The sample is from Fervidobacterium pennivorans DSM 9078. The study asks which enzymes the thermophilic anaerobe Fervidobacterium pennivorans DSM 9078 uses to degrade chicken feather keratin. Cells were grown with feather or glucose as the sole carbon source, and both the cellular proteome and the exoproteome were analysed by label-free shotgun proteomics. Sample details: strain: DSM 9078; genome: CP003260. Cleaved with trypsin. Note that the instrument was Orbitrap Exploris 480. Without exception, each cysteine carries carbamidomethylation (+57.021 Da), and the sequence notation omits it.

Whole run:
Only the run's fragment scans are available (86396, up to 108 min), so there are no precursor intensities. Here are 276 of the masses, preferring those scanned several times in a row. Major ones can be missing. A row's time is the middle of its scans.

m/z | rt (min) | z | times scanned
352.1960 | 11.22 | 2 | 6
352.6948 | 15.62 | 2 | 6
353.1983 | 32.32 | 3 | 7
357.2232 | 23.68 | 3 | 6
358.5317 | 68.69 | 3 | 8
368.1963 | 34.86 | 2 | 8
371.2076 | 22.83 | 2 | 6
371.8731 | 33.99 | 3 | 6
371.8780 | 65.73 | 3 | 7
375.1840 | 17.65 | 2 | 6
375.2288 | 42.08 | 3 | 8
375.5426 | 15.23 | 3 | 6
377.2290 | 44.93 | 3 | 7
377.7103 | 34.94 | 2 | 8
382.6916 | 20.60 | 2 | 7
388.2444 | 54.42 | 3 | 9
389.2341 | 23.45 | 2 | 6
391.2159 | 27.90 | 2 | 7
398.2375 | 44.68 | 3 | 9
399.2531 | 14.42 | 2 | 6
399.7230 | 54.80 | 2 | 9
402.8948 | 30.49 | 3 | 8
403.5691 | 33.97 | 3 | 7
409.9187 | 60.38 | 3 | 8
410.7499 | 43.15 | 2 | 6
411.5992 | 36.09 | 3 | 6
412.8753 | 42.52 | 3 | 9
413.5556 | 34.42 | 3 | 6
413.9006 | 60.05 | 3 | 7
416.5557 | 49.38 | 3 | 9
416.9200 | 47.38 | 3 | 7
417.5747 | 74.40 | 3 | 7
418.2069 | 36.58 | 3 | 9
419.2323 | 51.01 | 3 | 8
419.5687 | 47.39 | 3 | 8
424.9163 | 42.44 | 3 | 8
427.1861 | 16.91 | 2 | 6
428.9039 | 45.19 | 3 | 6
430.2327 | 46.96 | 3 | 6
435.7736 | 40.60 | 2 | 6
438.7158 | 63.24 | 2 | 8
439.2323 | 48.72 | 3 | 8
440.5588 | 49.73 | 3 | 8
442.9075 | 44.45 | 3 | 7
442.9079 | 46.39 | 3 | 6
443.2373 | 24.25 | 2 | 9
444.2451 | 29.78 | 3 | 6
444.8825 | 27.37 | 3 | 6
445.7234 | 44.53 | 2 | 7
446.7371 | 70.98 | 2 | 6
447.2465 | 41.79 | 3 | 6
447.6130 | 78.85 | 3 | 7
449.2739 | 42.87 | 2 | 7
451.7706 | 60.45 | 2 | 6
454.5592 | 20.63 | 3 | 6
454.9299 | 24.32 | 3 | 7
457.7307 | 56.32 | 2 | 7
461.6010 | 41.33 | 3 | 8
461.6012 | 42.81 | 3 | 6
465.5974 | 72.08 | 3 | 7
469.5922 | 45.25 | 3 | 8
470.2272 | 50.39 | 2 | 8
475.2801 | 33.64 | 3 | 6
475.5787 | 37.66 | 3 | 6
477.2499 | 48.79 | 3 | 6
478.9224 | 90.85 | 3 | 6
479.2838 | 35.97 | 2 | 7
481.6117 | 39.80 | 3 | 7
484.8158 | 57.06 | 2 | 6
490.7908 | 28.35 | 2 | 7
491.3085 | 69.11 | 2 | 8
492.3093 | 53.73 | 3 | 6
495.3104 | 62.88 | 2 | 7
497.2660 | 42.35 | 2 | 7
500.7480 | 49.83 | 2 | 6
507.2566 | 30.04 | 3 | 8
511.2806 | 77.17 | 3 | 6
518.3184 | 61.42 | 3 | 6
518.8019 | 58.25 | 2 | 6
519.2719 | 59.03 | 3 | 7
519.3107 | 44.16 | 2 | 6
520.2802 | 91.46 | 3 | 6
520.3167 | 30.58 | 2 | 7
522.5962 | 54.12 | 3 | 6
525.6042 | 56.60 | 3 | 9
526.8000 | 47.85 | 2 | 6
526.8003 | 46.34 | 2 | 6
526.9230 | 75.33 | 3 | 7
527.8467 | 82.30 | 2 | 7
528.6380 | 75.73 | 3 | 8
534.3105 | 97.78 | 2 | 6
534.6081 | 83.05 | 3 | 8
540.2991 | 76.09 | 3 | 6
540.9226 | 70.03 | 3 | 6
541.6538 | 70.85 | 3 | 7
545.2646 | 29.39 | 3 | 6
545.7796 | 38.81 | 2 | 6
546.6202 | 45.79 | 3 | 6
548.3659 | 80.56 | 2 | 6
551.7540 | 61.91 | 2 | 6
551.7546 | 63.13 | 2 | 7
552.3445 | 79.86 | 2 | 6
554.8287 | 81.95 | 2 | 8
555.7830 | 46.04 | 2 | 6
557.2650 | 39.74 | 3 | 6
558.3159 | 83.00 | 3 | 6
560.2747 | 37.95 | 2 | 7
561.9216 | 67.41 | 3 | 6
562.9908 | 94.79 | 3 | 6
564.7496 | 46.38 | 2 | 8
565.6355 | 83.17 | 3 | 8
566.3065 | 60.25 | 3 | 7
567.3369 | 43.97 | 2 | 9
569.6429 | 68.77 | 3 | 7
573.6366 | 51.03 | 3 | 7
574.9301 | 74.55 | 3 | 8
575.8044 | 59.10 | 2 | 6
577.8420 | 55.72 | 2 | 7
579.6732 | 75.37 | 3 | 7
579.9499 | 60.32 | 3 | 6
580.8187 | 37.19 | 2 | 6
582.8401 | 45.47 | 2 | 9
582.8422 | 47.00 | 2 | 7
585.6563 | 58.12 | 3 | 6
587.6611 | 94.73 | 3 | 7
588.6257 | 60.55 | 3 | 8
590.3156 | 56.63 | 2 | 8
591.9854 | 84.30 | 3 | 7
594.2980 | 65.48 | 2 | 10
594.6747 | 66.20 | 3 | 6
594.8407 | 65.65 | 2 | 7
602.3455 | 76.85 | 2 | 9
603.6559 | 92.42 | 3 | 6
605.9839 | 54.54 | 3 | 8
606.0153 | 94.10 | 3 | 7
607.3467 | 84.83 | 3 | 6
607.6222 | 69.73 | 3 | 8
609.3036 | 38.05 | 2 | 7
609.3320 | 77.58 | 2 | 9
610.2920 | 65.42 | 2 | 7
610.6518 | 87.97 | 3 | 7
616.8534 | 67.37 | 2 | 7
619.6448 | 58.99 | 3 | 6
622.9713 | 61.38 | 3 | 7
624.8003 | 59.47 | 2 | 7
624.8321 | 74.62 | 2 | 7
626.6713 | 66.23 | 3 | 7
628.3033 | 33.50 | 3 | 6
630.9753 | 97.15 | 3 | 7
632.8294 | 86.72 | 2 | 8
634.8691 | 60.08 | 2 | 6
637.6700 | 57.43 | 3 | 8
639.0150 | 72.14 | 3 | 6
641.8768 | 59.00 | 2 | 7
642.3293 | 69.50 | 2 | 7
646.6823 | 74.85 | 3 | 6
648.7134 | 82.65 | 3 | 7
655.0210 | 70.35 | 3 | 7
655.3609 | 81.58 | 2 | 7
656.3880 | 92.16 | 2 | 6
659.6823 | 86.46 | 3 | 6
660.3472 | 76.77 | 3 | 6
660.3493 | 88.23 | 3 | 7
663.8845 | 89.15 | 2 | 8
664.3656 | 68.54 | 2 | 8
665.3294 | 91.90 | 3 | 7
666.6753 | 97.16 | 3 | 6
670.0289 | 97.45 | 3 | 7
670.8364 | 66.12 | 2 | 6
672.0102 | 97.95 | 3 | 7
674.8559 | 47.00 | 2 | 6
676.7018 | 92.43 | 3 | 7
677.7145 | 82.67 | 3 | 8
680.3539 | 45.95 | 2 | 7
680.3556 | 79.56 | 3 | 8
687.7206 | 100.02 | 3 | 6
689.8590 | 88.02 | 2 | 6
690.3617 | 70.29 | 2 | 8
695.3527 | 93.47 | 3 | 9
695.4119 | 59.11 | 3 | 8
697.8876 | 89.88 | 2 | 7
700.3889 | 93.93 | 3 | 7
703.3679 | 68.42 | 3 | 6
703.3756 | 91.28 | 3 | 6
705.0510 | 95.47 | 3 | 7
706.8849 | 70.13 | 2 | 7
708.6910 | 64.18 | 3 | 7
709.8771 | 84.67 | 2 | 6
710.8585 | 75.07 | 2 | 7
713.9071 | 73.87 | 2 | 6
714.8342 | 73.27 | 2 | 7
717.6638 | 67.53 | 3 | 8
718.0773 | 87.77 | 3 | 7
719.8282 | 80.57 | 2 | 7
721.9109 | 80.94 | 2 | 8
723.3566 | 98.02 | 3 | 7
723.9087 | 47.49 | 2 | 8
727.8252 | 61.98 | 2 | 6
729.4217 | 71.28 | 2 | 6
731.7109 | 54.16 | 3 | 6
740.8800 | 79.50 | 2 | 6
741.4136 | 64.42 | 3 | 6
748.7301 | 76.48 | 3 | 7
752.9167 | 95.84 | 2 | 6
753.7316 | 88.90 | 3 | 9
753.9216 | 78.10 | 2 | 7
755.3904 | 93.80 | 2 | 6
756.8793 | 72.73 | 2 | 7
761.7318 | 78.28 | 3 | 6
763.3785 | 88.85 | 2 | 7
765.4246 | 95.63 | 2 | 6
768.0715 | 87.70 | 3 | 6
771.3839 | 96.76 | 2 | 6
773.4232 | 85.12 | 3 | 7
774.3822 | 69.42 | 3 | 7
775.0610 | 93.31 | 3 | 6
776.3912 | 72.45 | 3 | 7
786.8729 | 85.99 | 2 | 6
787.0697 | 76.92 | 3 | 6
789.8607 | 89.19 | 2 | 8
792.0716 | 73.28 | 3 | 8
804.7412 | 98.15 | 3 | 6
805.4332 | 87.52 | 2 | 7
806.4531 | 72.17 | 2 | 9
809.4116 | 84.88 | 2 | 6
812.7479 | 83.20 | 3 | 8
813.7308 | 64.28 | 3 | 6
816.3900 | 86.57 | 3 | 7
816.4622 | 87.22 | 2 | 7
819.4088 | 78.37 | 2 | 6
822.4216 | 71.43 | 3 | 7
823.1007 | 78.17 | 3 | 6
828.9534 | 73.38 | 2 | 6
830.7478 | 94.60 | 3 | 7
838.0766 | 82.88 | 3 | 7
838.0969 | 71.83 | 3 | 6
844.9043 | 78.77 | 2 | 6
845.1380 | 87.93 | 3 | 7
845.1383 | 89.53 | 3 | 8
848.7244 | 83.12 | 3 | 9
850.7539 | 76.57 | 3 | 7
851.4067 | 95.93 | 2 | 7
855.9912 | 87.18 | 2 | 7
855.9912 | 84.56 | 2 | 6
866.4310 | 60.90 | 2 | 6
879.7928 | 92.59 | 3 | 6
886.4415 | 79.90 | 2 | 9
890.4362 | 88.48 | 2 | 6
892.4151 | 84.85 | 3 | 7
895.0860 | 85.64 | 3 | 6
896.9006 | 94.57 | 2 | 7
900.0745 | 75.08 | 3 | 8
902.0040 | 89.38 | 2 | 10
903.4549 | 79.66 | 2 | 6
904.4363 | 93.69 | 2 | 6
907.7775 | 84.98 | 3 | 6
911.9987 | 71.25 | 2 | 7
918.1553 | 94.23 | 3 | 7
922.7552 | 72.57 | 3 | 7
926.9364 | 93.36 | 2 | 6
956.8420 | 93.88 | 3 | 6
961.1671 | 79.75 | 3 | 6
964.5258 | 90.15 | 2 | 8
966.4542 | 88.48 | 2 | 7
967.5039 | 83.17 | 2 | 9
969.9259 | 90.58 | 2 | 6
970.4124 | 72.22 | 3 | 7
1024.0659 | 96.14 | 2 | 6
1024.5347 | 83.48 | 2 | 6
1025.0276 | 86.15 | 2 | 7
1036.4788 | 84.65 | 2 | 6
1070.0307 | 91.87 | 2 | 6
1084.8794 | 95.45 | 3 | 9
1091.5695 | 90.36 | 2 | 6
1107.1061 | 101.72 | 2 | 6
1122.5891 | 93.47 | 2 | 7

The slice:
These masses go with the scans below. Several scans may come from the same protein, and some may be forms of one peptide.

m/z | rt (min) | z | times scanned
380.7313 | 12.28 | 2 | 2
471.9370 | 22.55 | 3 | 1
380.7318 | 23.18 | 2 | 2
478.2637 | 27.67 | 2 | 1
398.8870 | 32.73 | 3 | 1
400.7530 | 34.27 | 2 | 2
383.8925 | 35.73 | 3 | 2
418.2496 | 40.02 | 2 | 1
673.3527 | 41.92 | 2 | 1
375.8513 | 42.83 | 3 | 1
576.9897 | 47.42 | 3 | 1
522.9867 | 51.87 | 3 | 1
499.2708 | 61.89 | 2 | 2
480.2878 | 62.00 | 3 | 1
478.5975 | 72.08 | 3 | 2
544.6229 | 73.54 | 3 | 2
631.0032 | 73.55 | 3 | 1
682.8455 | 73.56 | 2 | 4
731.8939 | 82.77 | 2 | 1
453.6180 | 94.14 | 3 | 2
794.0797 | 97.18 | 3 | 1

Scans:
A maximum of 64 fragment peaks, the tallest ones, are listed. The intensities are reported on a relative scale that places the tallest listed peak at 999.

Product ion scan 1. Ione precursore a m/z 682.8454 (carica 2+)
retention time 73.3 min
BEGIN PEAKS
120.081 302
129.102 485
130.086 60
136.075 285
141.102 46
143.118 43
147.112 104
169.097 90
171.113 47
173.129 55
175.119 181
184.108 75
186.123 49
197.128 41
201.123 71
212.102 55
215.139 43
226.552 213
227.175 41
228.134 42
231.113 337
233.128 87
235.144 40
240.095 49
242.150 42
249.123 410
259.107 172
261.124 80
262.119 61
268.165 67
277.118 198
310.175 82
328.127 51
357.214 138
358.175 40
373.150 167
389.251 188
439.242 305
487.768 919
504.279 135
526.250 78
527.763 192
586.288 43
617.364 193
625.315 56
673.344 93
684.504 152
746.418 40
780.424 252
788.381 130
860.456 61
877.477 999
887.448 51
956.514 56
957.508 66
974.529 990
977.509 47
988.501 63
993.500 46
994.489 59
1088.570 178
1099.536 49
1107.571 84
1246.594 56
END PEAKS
Peak annotations: 175.119 is y1 +R, 389.251 is y3 +TL, 504.279 is y4 +D, 617.364 is y5 +I, 780.424 is y6 +Y, 877.477 is y7 +P, 439.242 is y7(2+), 974.529 is y8 +P, 487.768 is y8(2+), 1088.570 is y9 +N, 277.118 is b2 +EF, 860.456 is y7-17, 956.514 is y8-18, 957.508 is y8-17, 259.107 is b2-18, 373.150 is b3-18, 249.123 is a2, 184.108 is int. NP-28, 197.128 is int. TL-18, 212.102 is int. NP, 215.139 is int. TL, 233.128 is int. PY-28, 261.124 is int. PY, 262.119 is int. FN, 358.175 is int. PPY, 586.288 is int. PPYID, 120.081 is imm(F), 136.075 is imm(Y)
Putative peptide: EFNPPYIDTLR
Probability: 99%
Source protein: DNA polymerase III PolC-type (polC, H9UEM6)

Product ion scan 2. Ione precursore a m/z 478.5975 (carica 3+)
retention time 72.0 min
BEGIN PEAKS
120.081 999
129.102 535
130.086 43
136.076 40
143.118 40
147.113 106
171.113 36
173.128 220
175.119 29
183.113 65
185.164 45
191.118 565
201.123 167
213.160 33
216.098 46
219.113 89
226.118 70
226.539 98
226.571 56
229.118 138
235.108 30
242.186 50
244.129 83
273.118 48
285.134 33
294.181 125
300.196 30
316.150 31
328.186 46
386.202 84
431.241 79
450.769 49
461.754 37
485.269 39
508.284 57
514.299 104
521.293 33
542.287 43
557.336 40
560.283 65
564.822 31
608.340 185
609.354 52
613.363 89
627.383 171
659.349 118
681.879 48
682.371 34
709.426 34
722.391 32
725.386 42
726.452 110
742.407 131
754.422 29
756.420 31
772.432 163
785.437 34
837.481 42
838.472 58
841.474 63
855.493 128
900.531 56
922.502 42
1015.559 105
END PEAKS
Peak annotations: 147.113 is y1 +K, 294.181 is y2 +F, 431.241 is y3 +H, 560.283 is y4 +E, 659.349 is y5 +V, 772.432 is y6 +L, 900.531 is y7 +K, 450.769 is y7(2+), 1015.559 is y8 +D, 508.284 is y8(2+), 564.822 is y9(2+) +L, 608.340 is y10(2+) +S, 681.879 is y11(2+) +F, 219.113 is b2 +AF, 129.102 is y1-18, 130.086 is y1-17, 754.422 is y6-18, 191.118 is a2, 173.128 is int. SL-28, 183.113 is int. SL-18, 185.164 is int. LV-28, 201.123 is int. SL, 213.160 is int. LV, 229.118 is int. LD, 235.108 is int. FS, 242.186 is int. KL, 244.129 is int. DK, 285.134 is int. HF, 316.150 is int. SLD, 120.081 is imm(F)
Putative peptide: AFSLDKLVEHFK
Probability: 99%
Source protein: DNA polymerase III PolC-type (polC, H9UEM6)

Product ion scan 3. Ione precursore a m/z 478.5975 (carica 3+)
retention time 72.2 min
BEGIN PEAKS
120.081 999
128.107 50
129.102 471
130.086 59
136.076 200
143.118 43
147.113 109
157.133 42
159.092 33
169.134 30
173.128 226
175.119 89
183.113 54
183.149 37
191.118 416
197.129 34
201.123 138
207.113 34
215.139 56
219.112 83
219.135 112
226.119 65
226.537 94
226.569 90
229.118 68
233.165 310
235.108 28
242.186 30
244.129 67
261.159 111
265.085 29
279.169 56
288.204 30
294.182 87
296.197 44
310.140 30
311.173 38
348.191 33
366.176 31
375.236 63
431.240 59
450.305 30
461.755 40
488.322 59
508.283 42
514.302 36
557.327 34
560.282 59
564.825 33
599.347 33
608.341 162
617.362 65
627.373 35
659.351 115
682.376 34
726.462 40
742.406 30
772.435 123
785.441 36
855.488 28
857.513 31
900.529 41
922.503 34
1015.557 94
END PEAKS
The same precursor as scan 2 and at about the same time. The peaks in common include that scan's y4, y5, y6, y7, y8, y8(2+), y9(2+) and y10(2+).
Peak annotations: 147.113 is y1 +K, 294.182 is y2 +F, 431.240 is y3 +H, 560.282 is y4 +E, 659.351 is y5 +V, 772.435 is y6 +L, 900.529 is y7 +K, 1015.557 is y8 +D, 508.283 is y8(2+), 564.825 is y9(2+) +L, 608.341 is y10(2+) +S, 219.112 is b2 +AF, 129.102 is y1-18, 130.086 is y1-17, 191.118 is a2, 173.128 is int. SL-28, 183.113 is int. SL-18, 201.123 is int. SL, 207.113 is int. FS-28, 229.118 is int. LD, 235.108 is int. FS, 242.186 is int. KL, 244.129 is int. DK, 348.191 is int. FSL, 366.176 is int. VEH, 120.081 is imm(F)
Putative peptide: AFSLDKLVEHFK
Probability: 99%
Source protein: DNA polymerase III PolC-type (polC, H9UEM6)

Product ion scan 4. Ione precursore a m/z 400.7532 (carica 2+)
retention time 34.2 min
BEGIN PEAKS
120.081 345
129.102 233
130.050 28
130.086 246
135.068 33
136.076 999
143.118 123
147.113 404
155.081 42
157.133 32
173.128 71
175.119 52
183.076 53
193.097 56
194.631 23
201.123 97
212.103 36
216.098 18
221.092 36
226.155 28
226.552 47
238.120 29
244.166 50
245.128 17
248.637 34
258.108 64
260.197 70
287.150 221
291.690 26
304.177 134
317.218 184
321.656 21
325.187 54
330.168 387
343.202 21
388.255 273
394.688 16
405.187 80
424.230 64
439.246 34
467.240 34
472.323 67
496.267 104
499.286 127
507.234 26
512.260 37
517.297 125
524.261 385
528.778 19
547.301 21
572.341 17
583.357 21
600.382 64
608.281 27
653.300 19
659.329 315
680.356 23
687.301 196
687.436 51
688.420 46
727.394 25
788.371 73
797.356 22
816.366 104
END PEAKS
Peak annotations: -
Putative peptide: no peptide assigned

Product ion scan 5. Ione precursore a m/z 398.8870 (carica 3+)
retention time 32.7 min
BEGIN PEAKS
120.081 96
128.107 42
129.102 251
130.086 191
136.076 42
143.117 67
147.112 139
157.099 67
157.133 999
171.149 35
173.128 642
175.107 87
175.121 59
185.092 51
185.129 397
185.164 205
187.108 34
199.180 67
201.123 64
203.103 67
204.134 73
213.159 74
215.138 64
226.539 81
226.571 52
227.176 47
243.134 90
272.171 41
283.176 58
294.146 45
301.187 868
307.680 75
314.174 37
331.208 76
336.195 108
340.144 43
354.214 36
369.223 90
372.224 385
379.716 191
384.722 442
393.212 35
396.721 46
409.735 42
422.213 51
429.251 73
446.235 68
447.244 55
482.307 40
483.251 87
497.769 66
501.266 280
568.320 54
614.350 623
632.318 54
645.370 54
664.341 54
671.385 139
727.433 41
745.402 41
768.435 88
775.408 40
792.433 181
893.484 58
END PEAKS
Peak annotations: 147.112 is y1 +K, 645.370 is y5, 792.433 is y6 +F, 396.721 is y6(2+), 893.484 is y7 +T, 447.244 is y7(2+), 497.769 is y8(2+) +T, 201.123 is b2 +SI, 129.102 is y1-18, 130.086 is y1-17, 775.408 is y6-17, 173.128 is a2, 393.212 is precursor-17(3+), 120.081 is imm(F)
Putative peptide: SITTFDRINK
Probability: 99%
Source protein: DNA polymerase III PolC-type (polC, H9UEM6)

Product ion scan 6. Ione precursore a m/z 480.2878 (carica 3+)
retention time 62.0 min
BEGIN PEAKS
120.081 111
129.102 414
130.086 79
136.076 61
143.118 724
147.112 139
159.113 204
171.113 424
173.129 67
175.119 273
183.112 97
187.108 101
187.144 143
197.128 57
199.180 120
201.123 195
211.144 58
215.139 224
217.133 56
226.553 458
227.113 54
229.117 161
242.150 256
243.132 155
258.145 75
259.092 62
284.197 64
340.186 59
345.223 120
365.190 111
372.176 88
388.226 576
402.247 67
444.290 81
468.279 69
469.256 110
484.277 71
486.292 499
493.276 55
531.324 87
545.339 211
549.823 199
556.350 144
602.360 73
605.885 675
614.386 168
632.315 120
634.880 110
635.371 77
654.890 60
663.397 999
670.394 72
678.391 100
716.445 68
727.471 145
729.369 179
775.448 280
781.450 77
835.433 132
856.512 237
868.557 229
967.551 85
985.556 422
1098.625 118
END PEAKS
Peak annotations: 147.112 is y1 +K, 486.292 is y4 +PLE, 614.386 is y5 +K, 727.471 is y6 +I, 856.512 is y7 +E, 985.556 is y8 +E, 493.276 is y8(2+), 549.823 is y9(2+) +I, 634.880 is y11(2+) +GL, 670.394 is y12(2+) +A, 171.113 is b2 +VA, 129.102 is y1-18, 130.086 is y1-17, 258.145 is y2-18, 468.279 is y4-18, 967.551 is y8-18, 484.277 is y8-18(2+), 143.118 is a2, 242.150 is int. AGL, 284.197 is int. GLI, 340.186 is int. PLE, 372.176 is int. IEE
Putative peptide: VAGLIEEIKPLEK
Probability: 99%
Source protein: DNA polymerase III PolC-type (polC, H9UEM6)
Apparently also in the isolation window: IDVSRPIITVVAR, 3+, precursor 480.29. Ions: 175.119 is y1, 229.117 is b2, 345.223 is y3, 444.290 is y4, 545.339 is y5, 868.557 is y8

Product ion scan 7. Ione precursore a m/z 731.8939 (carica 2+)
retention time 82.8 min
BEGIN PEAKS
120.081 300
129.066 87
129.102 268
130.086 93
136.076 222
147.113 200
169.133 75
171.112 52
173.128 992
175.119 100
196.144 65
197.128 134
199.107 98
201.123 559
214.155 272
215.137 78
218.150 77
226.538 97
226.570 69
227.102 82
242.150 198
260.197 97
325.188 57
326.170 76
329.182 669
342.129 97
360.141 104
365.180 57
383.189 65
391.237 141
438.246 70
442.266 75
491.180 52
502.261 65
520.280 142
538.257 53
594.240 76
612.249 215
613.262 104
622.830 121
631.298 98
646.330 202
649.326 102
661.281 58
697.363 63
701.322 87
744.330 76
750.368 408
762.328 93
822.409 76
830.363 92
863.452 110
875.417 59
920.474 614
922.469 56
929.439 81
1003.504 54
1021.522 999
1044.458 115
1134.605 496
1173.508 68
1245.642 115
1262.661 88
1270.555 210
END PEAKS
Peak annotations: 147.113 is y1 +K, 260.197 is y2 +L, 391.237 is y3 +M, 520.280 is y4 +E, 649.326 is y5 +E, 750.368 is y6 +T, 863.452 is y7 +I, 920.474 is y8 +G, 1021.522 is y9 +T, 1134.605 is y10 +I, 1262.661 is y11 +Q, 201.123 is b2 +SL, 329.182 is b3 +Q, 442.266 is b4 +I, 129.102 is y1-18, 130.086 is y1-17, 1003.504 is y9-18, 1245.642 is y11-17, 622.830 is y11-18(2+), 173.128 is a2, 171.112 is int. GI, 197.128 is int. IT-18, 214.155 is int. LQ-28, 215.137 is int. IT, 242.150 is int. LQ, 342.129 is int. TEE-18, 360.141 is int. TEE, 491.180 is int. TEEM
Putative peptide: SLQITGITEEMLK
Probability: 99%
Source protein: DNA polymerase III PolC-type (polC, H9UEM6)

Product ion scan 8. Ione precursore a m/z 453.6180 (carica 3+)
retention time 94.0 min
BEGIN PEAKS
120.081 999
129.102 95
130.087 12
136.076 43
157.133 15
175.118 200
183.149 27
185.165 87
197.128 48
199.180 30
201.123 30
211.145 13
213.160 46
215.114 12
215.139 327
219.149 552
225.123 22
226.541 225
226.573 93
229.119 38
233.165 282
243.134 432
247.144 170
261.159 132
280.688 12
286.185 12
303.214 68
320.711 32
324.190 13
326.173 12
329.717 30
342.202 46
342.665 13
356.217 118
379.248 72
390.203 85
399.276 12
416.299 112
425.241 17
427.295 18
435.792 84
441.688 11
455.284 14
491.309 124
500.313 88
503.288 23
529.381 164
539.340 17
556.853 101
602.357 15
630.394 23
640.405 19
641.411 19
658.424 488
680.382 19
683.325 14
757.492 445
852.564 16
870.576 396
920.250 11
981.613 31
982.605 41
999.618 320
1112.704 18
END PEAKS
Peak annotations: 175.118 is y1 +R, 303.214 is y2 +K, 416.299 is y3 +L, 529.381 is y4 +L, 658.424 is y5 +E, 329.717 is y5(2+), 757.492 is y6 +V, 379.248 is y6(2+), 870.576 is y7 +L, 435.792 is y7(2+), 999.618 is y8 +E, 500.313 is y8(2+), 1112.704 is y9 +L, 556.853 is y9(2+), 630.394 is y10(2+) +F, 247.144 is b2 +VF, 602.357 is b5 +LEL, 286.185 is y2-17, 320.711 is y5-18(2+), 852.564 is y7-18, 981.613 is y8-18, 491.309 is y8-18(2+), 219.149 is a2, 185.165 is int. LV-28, 201.123 is int. VE-28, 213.160 is int. LV, 215.139 is int. LE-28, 225.123 is int. LE-18, 229.119 is int. VE, 233.165 is int. FL-28, 243.134 is int. LE, 261.159 is int. FL, 324.190 is int. ELV-18, 342.202 is int. ELV, 356.217 is int. LEL, 390.203 is int. FLE, 455.284 is int. LELV, 503.288 is int. FLEL, 120.081 is imm(F)
Putative peptide: VFLELVELLKR
Probability: 99%
Source protein: DNA polymerase III PolC-type (polC, H9UEM6)

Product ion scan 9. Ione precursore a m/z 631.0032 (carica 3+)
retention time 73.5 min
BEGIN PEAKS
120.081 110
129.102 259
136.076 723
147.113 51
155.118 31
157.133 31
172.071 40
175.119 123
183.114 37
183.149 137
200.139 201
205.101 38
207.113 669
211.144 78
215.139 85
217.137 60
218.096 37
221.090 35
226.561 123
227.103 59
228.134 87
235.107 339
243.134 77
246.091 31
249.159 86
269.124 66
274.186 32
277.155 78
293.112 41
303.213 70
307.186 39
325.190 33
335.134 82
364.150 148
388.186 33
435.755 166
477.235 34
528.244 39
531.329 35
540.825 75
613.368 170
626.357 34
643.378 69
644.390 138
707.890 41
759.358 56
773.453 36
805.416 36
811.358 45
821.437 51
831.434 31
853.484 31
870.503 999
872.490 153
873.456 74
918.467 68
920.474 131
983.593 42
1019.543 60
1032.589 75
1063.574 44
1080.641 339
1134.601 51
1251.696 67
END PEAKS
Peak annotations: 175.119 is y1 +R, 303.213 is y2 +K, 531.329 is y4 +VE, 773.453 is y6 +EI, 870.503 is y7 +P, 435.755 is y7(2+), 983.593 is y8 +L, 1080.641 is y9 +P, 540.825 is y9(2+), 1251.696 is y11 +GN, 626.357 is y11(2+), 707.890 is y12(2+) +Y, 235.107 is b2 +AY, 364.150 is b3 +E, 477.235 is b4 +L, 811.358 is b7 +YGN, 853.484 is y7-17, 207.113 is a2, 172.071 is int. GN, 183.149 is int. PL-28, 211.144 is int. PL, 215.139 is int. EL-28, 221.090 is int. YG, 227.103 is int. PE, 243.134 is int. EL, 249.159 is int. LY-28, 269.124 is int. GNP, 277.155 is int. LY, 293.112 is int. YE, 325.190 is int. NPL, 335.134 is int. YGN, 136.076 is imm(Y)
Putative peptide: AYELYGNPLPEIVEKR
Probability: 99%
Source protein: DNA polymerase III PolC-type (polC, H9UEM6)

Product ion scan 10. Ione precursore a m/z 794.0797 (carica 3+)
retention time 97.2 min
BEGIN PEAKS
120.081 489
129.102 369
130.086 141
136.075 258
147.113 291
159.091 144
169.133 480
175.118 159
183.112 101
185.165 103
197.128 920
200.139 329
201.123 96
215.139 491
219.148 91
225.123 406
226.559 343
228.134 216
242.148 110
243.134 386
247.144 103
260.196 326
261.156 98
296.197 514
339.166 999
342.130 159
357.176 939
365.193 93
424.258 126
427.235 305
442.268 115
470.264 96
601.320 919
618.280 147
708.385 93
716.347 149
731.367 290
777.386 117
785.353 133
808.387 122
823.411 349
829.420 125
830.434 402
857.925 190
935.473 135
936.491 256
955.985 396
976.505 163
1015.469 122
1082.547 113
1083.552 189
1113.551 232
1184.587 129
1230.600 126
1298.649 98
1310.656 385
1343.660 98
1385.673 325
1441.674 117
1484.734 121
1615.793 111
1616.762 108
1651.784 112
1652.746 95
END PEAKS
Peak annotations: 147.113 is y1 +K, 260.196 is y2 +I, 601.320 is y5 +PED, 716.347 is y6 +D, 829.420 is y7 +L, 976.505 is y8 +F, 1113.551 is y9 +H, 1184.587 is y10 +A, 1298.649 is y11 +N, 1385.673 is y12 +S, 1484.734 is y13 +V, 1615.793 is y14 +M, 808.387 is y14(2+), 857.925 is y15(2+) +V, 955.985 is y17(2+) +PV, 243.134 is b2 +EL, 357.176 is b3 +N, 470.264 is b4 +I, 129.102 is y1-18, 130.086 is y1-17, 225.123 is b2-18, 339.166 is b3-18, 215.139 is a2, 442.268 is a4, 169.133 is int. PV-28, 197.128 is int. PV, 200.139 is int. LN-28, 228.134 is int. LN, 296.197 is int. PVV, 342.130 is int. DPE, 424.258 is int. NIPV, 427.235 is int. PVVM, 120.081 is imm(F)
Putative peptide: ELNIPVVMVSNAHFLDPEDIK
Probability: 99%
Source protein: DNA polymerase III PolC-type (polC, H9UEM6)

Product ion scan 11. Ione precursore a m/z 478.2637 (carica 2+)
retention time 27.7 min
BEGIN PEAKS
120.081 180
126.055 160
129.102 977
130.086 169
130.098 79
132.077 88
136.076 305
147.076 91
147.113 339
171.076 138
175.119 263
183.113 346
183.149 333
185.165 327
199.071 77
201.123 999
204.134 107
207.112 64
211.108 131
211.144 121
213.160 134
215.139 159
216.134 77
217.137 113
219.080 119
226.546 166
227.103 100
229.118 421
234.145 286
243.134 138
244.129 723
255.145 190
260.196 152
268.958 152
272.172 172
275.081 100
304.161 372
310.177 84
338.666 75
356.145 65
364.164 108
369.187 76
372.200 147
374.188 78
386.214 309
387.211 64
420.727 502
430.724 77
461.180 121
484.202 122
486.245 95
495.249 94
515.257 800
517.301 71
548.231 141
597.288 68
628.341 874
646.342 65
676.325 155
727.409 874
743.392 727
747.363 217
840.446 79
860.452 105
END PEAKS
Peak annotations: 175.119 is y1 +R, 272.172 is y2 +P, 386.214 is y3 +N, 515.257 is y4 +E, 628.341 is y5 +I, 727.409 is y6 +V, 229.118 is b2 +EV, 255.145 is y2-17, 369.187 is y3-17, 211.108 is b2-18, 310.177 is b3-18, 201.123 is a2
Putative peptide: EVVIENPR
Probability: 99%
Source protein: DNA polymerase III PolC-type (polC, H9UEM6)
Apparently also in the isolation window: LPPEEQLK, 2+, precursor 477.27. Ions: 147.113 is y1, 211.144 is b2, 260.196 is y2, 517.301 is y4, 646.342 is y5, 743.392 is y6, 840.446 is y7

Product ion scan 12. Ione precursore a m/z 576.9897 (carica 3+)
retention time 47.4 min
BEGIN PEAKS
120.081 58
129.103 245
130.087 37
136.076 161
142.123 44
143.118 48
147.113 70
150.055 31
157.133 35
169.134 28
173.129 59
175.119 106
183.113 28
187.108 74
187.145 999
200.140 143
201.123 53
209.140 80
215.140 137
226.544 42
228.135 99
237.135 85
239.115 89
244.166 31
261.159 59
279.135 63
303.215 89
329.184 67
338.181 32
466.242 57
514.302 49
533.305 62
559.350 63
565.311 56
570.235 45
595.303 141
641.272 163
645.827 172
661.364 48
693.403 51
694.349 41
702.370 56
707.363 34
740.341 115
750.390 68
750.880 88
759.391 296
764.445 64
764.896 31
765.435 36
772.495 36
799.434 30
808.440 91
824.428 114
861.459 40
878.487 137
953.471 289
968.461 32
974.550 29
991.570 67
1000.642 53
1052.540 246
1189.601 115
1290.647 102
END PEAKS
Peak annotations: 147.113 is y1 +K, 559.350 is y5, 1000.642 is y9, 808.440 is y14(2+), 201.123 is b2 +IS, 129.103 is y1-18, 130.087 is y1-17, 799.434 is y14-18(2+), 183.113 is b2-18, 173.129 is a2, 120.081 is imm(F)
Putative peptide: ISDEFHTLVKPTTLK
Probability: 90%
Source protein: DNA polymerase III PolC-type (polC, H9UEM6)
Apparently also in the isolation window: HVSDMAVLNANYLRK, 3+, precursor 577.64. Ions: 237.135 is b2, 303.215 is y2, 570.235 is b5, 641.272 is b6, 693.403 is y5, 740.341 is b7, 764.445 is y6, 878.487 is y7, 991.570 is y8

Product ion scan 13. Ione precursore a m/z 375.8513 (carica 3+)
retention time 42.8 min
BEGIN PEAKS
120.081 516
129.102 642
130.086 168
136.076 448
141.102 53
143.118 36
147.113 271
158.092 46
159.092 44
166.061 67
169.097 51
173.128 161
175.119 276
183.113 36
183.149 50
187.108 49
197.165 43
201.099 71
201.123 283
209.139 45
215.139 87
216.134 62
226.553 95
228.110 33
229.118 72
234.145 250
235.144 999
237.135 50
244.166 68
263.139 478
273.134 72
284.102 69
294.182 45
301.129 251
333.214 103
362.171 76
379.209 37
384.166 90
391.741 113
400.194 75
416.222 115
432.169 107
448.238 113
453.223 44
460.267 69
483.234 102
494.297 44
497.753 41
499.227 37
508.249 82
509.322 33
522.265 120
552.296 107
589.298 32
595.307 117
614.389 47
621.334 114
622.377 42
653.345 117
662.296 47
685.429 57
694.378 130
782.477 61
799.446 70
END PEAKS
Peak annotations: 147.113 is y1 +K, 234.145 is y2 +S, 333.214 is y3 +V, 448.238 is y4 +D, 595.307 is y5 +F, 694.378 is y6 +V, 416.222 is y7(2+) +H, 497.753 is y8(2+) +Y, 432.169 is b3 +MYH, 129.102 is y1-18, 130.086 is y1-17, 216.134 is y2-18, 362.171 is int. VFD, 499.227 is int. HVFD, 120.081 is imm(F), 136.076 is imm(Y)
Putative peptide: MYHVFDVSK
Probability: 99%
Source protein: DNA polymerase III PolC-type (polC, H9UEM6)

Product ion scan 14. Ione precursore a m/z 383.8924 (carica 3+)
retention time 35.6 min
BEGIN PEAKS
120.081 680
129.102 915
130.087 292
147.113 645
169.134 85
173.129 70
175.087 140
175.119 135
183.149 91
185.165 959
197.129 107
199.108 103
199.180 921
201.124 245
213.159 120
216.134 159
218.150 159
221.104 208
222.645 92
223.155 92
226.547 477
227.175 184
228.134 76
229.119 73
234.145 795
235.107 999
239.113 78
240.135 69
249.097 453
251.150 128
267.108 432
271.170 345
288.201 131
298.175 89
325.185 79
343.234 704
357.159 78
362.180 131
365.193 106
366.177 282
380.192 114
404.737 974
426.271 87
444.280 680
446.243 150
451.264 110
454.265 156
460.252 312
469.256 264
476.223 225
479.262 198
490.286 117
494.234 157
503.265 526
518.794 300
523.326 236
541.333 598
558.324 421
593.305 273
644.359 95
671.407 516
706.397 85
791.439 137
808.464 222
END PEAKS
Peak annotations: 147.113 is y1 +K, 234.145 is y2 +S, 444.280 is y4 +PL, 222.645 is y4(2+), 558.324 is y5 +N, 671.407 is y6 +I, 808.464 is y7 +H, 404.737 is y7(2+), 469.256 is y8(2+) +E, 518.794 is y9(2+) +V, 213.159 is b2 +LV, 479.262 is b4 +EH, 240.135 is b4(2+), 706.397 is b6 +IN, 129.102 is y1-18, 130.087 is y1-17, 216.134 is y2-18, 426.271 is y4-18, 791.439 is y7-17, 460.252 is y8-18(2+), 185.165 is a2, 451.264 is a4, 298.175 is int. PLS, 325.185 is int. INP, 362.180 is int. EHI-18, 365.193 is int. HIN, 366.177 is int. VEH, 380.192 is int. EHI, 494.234 is int. EHIN
Putative peptide: LVEHINPLSK
Probability: 99%
Source protein: DNA polymerase III PolC-type (polC, H9UEM6)

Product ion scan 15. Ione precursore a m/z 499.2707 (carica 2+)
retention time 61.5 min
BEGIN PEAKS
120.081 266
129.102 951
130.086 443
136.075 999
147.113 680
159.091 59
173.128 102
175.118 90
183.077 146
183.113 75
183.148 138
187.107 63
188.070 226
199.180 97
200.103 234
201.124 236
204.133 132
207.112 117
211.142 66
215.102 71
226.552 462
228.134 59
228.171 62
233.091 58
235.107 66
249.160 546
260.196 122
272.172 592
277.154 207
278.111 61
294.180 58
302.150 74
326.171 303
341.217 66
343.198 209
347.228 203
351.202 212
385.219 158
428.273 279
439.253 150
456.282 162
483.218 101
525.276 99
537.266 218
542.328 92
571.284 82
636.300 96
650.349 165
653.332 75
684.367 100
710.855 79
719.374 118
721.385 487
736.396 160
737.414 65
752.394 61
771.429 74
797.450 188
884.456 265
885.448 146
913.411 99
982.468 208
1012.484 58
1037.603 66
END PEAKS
Peak annotations: 147.113 is y1 +K, 204.133 is y2 +G, 351.202 is y3 +F, 537.266 is y5 +GE, 650.349 is y6 +L, 721.385 is y7 +A, 884.456 is y8 +Y, 277.154 is b2 +IY, 129.102 is y1-18, 130.086 is y1-17, 187.107 is y2-17, 249.160 is a2, 120.081 is imm(F), 136.075 is imm(Y)
Putative peptide: IYALGEFGK
Probability: 99%
Source protein: DNA polymerase III PolC-type (polC, H9UEM6)

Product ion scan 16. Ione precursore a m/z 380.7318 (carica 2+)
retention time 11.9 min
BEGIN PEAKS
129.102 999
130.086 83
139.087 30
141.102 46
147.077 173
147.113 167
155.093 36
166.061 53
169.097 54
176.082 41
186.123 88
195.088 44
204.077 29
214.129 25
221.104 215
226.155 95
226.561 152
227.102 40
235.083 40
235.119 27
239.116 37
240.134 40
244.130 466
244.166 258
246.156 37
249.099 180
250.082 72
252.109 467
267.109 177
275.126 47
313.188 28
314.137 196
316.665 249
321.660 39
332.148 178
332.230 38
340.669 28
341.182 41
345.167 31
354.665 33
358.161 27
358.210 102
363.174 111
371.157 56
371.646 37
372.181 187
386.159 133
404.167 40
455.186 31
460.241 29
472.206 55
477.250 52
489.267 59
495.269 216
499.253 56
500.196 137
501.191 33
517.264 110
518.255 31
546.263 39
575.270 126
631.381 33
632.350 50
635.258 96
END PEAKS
Peak annotations: -
Putative peptide: unknown

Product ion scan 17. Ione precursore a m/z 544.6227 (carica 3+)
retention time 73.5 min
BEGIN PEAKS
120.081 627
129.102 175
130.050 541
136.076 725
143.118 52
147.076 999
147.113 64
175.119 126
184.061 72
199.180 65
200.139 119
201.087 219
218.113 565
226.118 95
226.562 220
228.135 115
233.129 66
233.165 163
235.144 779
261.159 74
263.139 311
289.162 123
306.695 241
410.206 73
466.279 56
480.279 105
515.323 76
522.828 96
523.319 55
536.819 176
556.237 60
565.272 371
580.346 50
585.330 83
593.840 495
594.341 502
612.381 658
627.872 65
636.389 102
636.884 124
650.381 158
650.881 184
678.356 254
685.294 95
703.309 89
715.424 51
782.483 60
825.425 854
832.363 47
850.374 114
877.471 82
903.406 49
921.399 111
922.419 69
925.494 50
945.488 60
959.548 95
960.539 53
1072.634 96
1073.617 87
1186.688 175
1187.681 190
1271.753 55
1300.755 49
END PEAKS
Peak annotations: 175.119 is y1 +R, 515.323 is y4 +QVL, 612.381 is y5 +P, 306.695 is y5(2+), 782.483 is y7 +AV, 556.237 is b5, 703.309 is b6 +F, 850.374 is b7 +F, 921.399 is b8 +A, 685.294 is b6-18, 832.363 is b7-18, 903.406 is b8-18, 120.081 is imm(F)
Putative peptide: SHTETFFAVPQVLR
Probability: 99%
Source protein: DNA polymerase III PolC-type (polC, H9UEM6)
Apparently also in the isolation window: YVFIFENR, 2+, precursor 544.28. Ions: 263.139 is b2, 289.162 is y2, 410.206 is b3, 565.272 is y4, 678.356 is y5, 825.425 is y6

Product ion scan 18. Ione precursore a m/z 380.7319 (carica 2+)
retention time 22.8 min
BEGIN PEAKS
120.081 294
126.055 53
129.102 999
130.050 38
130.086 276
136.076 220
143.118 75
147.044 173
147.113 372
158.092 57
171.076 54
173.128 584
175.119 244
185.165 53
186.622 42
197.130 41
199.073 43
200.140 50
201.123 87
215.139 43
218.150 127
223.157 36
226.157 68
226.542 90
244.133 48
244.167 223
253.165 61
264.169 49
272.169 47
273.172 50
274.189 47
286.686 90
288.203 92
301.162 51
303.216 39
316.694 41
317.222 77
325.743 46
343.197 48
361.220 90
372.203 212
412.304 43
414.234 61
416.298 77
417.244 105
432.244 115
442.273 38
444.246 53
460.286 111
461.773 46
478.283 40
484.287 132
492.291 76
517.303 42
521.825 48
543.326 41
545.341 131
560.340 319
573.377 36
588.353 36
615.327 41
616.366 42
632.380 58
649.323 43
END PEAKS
Peak annotations: -
Putative peptide: unknown

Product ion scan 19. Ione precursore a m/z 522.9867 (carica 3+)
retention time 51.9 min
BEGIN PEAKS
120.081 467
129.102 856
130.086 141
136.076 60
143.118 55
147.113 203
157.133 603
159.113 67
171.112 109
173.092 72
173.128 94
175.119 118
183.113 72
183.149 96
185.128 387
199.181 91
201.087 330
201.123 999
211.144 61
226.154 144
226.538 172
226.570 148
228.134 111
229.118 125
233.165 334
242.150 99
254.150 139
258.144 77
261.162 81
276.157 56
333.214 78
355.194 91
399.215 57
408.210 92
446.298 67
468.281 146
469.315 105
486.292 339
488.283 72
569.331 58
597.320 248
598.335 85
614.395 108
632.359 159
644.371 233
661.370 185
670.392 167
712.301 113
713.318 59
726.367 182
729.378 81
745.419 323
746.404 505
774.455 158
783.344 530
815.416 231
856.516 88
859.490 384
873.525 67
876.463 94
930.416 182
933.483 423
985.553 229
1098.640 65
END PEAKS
Relative to scan 6, the neutral mass is about 128.10 Da heavier. Recurring here: that scan's y1, y4, y5, y7, y8 and y12(2+).
Peak annotations: 147.113 is y1 +K, 276.157 is y2 +E, 486.292 is y4 +PL, 614.395 is y5 +K, 856.516 is y7 +EI, 985.553 is y8 +E, 1098.640 is y9 +I, 670.392 is y12(2+) +AGL, 469.315 is b5, 129.102 is y1-18, 130.086 is y1-17, 258.144 is y2-18, 468.281 is y4-18, 211.144 is b2-17, 226.154 is b5-18(2+)
Putative peptide: KVAGLIEEIKPLEK
Probability: 99%
Source protein: DNA polymerase III PolC-type (polC, H9UEM6)
Apparently also in the isolation window: IGMTGVELAR, 2+, precursor 523.79. Ions: 171.112 is b2, 175.119 is y1, 488.283 is y4, 644.371 is y6, 745.419 is y7, 876.463 is y8, 933.483 is y9

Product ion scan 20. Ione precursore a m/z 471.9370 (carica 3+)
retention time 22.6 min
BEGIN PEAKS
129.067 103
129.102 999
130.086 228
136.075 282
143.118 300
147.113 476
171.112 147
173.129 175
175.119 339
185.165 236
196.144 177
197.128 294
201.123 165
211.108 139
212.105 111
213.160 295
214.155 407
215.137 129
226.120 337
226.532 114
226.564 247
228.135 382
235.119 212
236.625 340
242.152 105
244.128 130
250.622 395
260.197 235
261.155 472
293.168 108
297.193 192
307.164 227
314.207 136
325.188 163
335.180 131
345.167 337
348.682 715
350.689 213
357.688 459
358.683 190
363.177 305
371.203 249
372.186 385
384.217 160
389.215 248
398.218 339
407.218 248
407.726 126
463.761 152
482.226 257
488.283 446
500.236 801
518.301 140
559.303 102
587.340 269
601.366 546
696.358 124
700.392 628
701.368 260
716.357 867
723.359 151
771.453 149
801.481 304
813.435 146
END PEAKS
Peak annotations: 147.113 is y1 +K, 261.155 is y2 +N, 389.215 is y3 +Q, 488.283 is y4 +V, 601.366 is y5 +L, 801.481 is y7 +TV, 235.119 is b2 +HP, 363.177 is b3 +Q, 500.236 is b4 +H, 250.622 is b4(2+), 307.164 is b5(2+) +L, 357.688 is b6(2+) +T, 813.435 is b7 +V, 407.218 is b7(2+), 463.761 is b8(2+) +L, 129.102 is y1-18, 130.086 is y1-17, 244.128 is y2-17, 371.203 is y3-18, 372.186 is y3-17, 345.167 is b3-18, 482.226 is b4-18, 696.358 is b6-18, 348.682 is b6-18(2+), 398.218 is b7-18(2+), 335.180 is a3, 173.129 is int. TV-28, 185.165 is int. VL-28, 197.128 is int. LT-18, 201.123 is int. TV, 213.160 is int. VL, 215.137 is int. LT, 226.120 is int. PQ, 228.135 is int. VQ, 314.207 is int. LTV
Putative peptide: HPQHLTVLVQNK
Probability: 99%
Source protein: DNA polymerase III PolC-type (polC, H9UEM6)

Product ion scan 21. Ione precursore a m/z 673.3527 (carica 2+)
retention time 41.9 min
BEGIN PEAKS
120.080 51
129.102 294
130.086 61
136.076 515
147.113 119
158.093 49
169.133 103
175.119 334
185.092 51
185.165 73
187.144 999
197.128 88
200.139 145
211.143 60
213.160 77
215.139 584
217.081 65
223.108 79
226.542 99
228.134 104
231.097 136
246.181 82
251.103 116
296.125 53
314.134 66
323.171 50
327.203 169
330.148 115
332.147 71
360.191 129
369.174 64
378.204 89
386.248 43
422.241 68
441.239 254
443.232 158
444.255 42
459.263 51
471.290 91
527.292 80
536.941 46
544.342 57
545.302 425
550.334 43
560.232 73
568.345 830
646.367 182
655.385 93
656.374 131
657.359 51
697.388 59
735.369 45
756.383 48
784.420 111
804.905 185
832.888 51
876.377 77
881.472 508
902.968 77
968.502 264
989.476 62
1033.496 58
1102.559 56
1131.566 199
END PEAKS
Peak annotations: 147.113 is y1 +K, 246.181 is y2 +V, 471.290 is y4 +PQ, 568.345 is y5 +P, 697.388 is y6 +E, 784.420 is y7 +S, 881.472 is y8 +P, 441.239 is y8(2+), 968.502 is y9 +S, 1131.566 is y10 +Y, 215.139 is b2 +TL, 378.204 is b3 +Y, 129.102 is y1-18, 130.086 is y1-17, 197.128 is b2-18, 360.191 is b3-18, 187.144 is a2, 185.092 is int. SP, 200.139 is int. QV-28, 217.081 is int. SE, 223.108 is int. YS-28, 228.134 is int. QV, 251.103 is int. YS, 296.125 is int. PSE-18, 314.134 is int. PSE, 323.171 is int. PPQ, 422.241 is int. PPQV, 136.076 is imm(Y)
Putative peptide: TLYSPSEPPQVK
Probability: 99%
Source protein: DNA polymerase III PolC-type (polC, H9UEM6)

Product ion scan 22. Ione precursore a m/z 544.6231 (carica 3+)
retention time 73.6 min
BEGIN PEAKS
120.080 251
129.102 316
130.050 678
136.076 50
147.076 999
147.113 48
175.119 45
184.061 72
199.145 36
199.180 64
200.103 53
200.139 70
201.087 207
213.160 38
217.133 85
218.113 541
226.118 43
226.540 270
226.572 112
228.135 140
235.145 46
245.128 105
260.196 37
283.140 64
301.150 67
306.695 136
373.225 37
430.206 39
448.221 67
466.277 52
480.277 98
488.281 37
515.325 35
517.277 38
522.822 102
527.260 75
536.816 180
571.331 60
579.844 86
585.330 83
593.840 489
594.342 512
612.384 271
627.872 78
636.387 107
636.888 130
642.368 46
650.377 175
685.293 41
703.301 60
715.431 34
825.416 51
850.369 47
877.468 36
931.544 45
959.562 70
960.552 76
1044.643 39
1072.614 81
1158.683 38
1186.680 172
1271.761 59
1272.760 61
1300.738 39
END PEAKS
Same precursor as scan 17 and at about the same time. The peaks in common include scan 17's b6, b7, y1, y4, y5 and y5(2+).
Peak annotations: 175.119 is y1 +R, 515.325 is y4 +QVL, 612.384 is y5 +P, 306.695 is y5(2+), 703.301 is b6, 850.369 is b7 +F, 685.293 is b6-18, 120.080 is imm(F)
Putative peptide: SHTETFFAVPQVLR
Probability: 90%
Source protein: DNA polymerase III PolC-type (polC, H9UEM6)

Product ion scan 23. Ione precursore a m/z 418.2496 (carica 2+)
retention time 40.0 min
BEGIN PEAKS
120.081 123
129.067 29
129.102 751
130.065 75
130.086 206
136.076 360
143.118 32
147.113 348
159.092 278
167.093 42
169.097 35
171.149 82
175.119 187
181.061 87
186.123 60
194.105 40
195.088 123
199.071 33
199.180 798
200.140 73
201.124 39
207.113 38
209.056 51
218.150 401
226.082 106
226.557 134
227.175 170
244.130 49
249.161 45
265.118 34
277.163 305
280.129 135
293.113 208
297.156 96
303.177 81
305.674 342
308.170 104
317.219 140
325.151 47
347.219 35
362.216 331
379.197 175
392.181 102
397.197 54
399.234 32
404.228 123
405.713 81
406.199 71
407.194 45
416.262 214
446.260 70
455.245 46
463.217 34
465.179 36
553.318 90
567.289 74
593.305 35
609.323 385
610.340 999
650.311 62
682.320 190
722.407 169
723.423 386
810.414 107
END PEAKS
Peak annotations: 147.113 is y1 +K, 218.150 is y2 +A, 317.219 is y3 +V, 446.260 is y4 +E, 609.323 is y5 +Y, 722.407 is y6 +L, 227.175 is b2 +LL, 129.102 is y1-18, 130.086 is y1-17, 200.140 is y2-18, 201.124 is y2-17, 199.180 is a2, 392.181 is int. YEV, 406.199 is int. LYE, 463.217 is int. YEVA, 136.076 is imm(Y)
Putative peptide: LLYEVAK
Probability: 98%
Source protein: DNA polymerase III PolC-type (polC, H9UEM6)

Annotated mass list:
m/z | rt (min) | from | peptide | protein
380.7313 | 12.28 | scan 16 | unlabelled | -
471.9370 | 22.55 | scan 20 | HPQHLTVLVQNK | polC
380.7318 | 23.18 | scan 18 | unlabelled | -
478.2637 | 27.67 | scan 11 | EVVIENPR | polC
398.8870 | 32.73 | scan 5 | SITTFDRINK | polC
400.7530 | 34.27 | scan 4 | unlabelled | -
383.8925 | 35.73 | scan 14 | LVEHINPLSK | polC
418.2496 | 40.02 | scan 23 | LLYEVAK | polC
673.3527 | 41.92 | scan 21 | TLYSPSEPPQVK | polC
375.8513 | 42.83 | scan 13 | MYHVFDVSK | polC
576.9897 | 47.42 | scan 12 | ISDEFHTLVKPTTLK | polC
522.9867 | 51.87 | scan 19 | KVAGLIEEIKPLEK | polC
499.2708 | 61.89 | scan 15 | IYALGEFGK | polC
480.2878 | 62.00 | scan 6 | VAGLIEEIKPLEK | polC
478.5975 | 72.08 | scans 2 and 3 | AFSLDKLVEHFK | polC
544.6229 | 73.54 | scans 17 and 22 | SHTETFFAVPQVLR | polC
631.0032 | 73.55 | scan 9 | AYELYGNPLPEIVEKR | polC
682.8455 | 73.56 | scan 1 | EFNPPYIDTLR | polC
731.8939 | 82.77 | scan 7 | SLQITGITEEMLK | polC
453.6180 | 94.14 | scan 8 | VFLELVELLKR | polC
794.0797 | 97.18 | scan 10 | ELNIPVVMVSNAHFLDPEDIK | polC

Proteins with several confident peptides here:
- Scans 1, 2, 3, 5, 6, 7, 8, 9, 10, 11, 12, 13, 14, 15, 17, 19, 20, 21, 22 and 23: 18 peptides of DNA polymerase III PolC-type (polC, H9UEM6). These scans cover residues 1-9, 109-117, 200-211, 418-432, 435-447, 490-500, 512-523, 542-552, 554-585, 598-611, 678-705, 748-769 and 791-806 of its 1395 residues.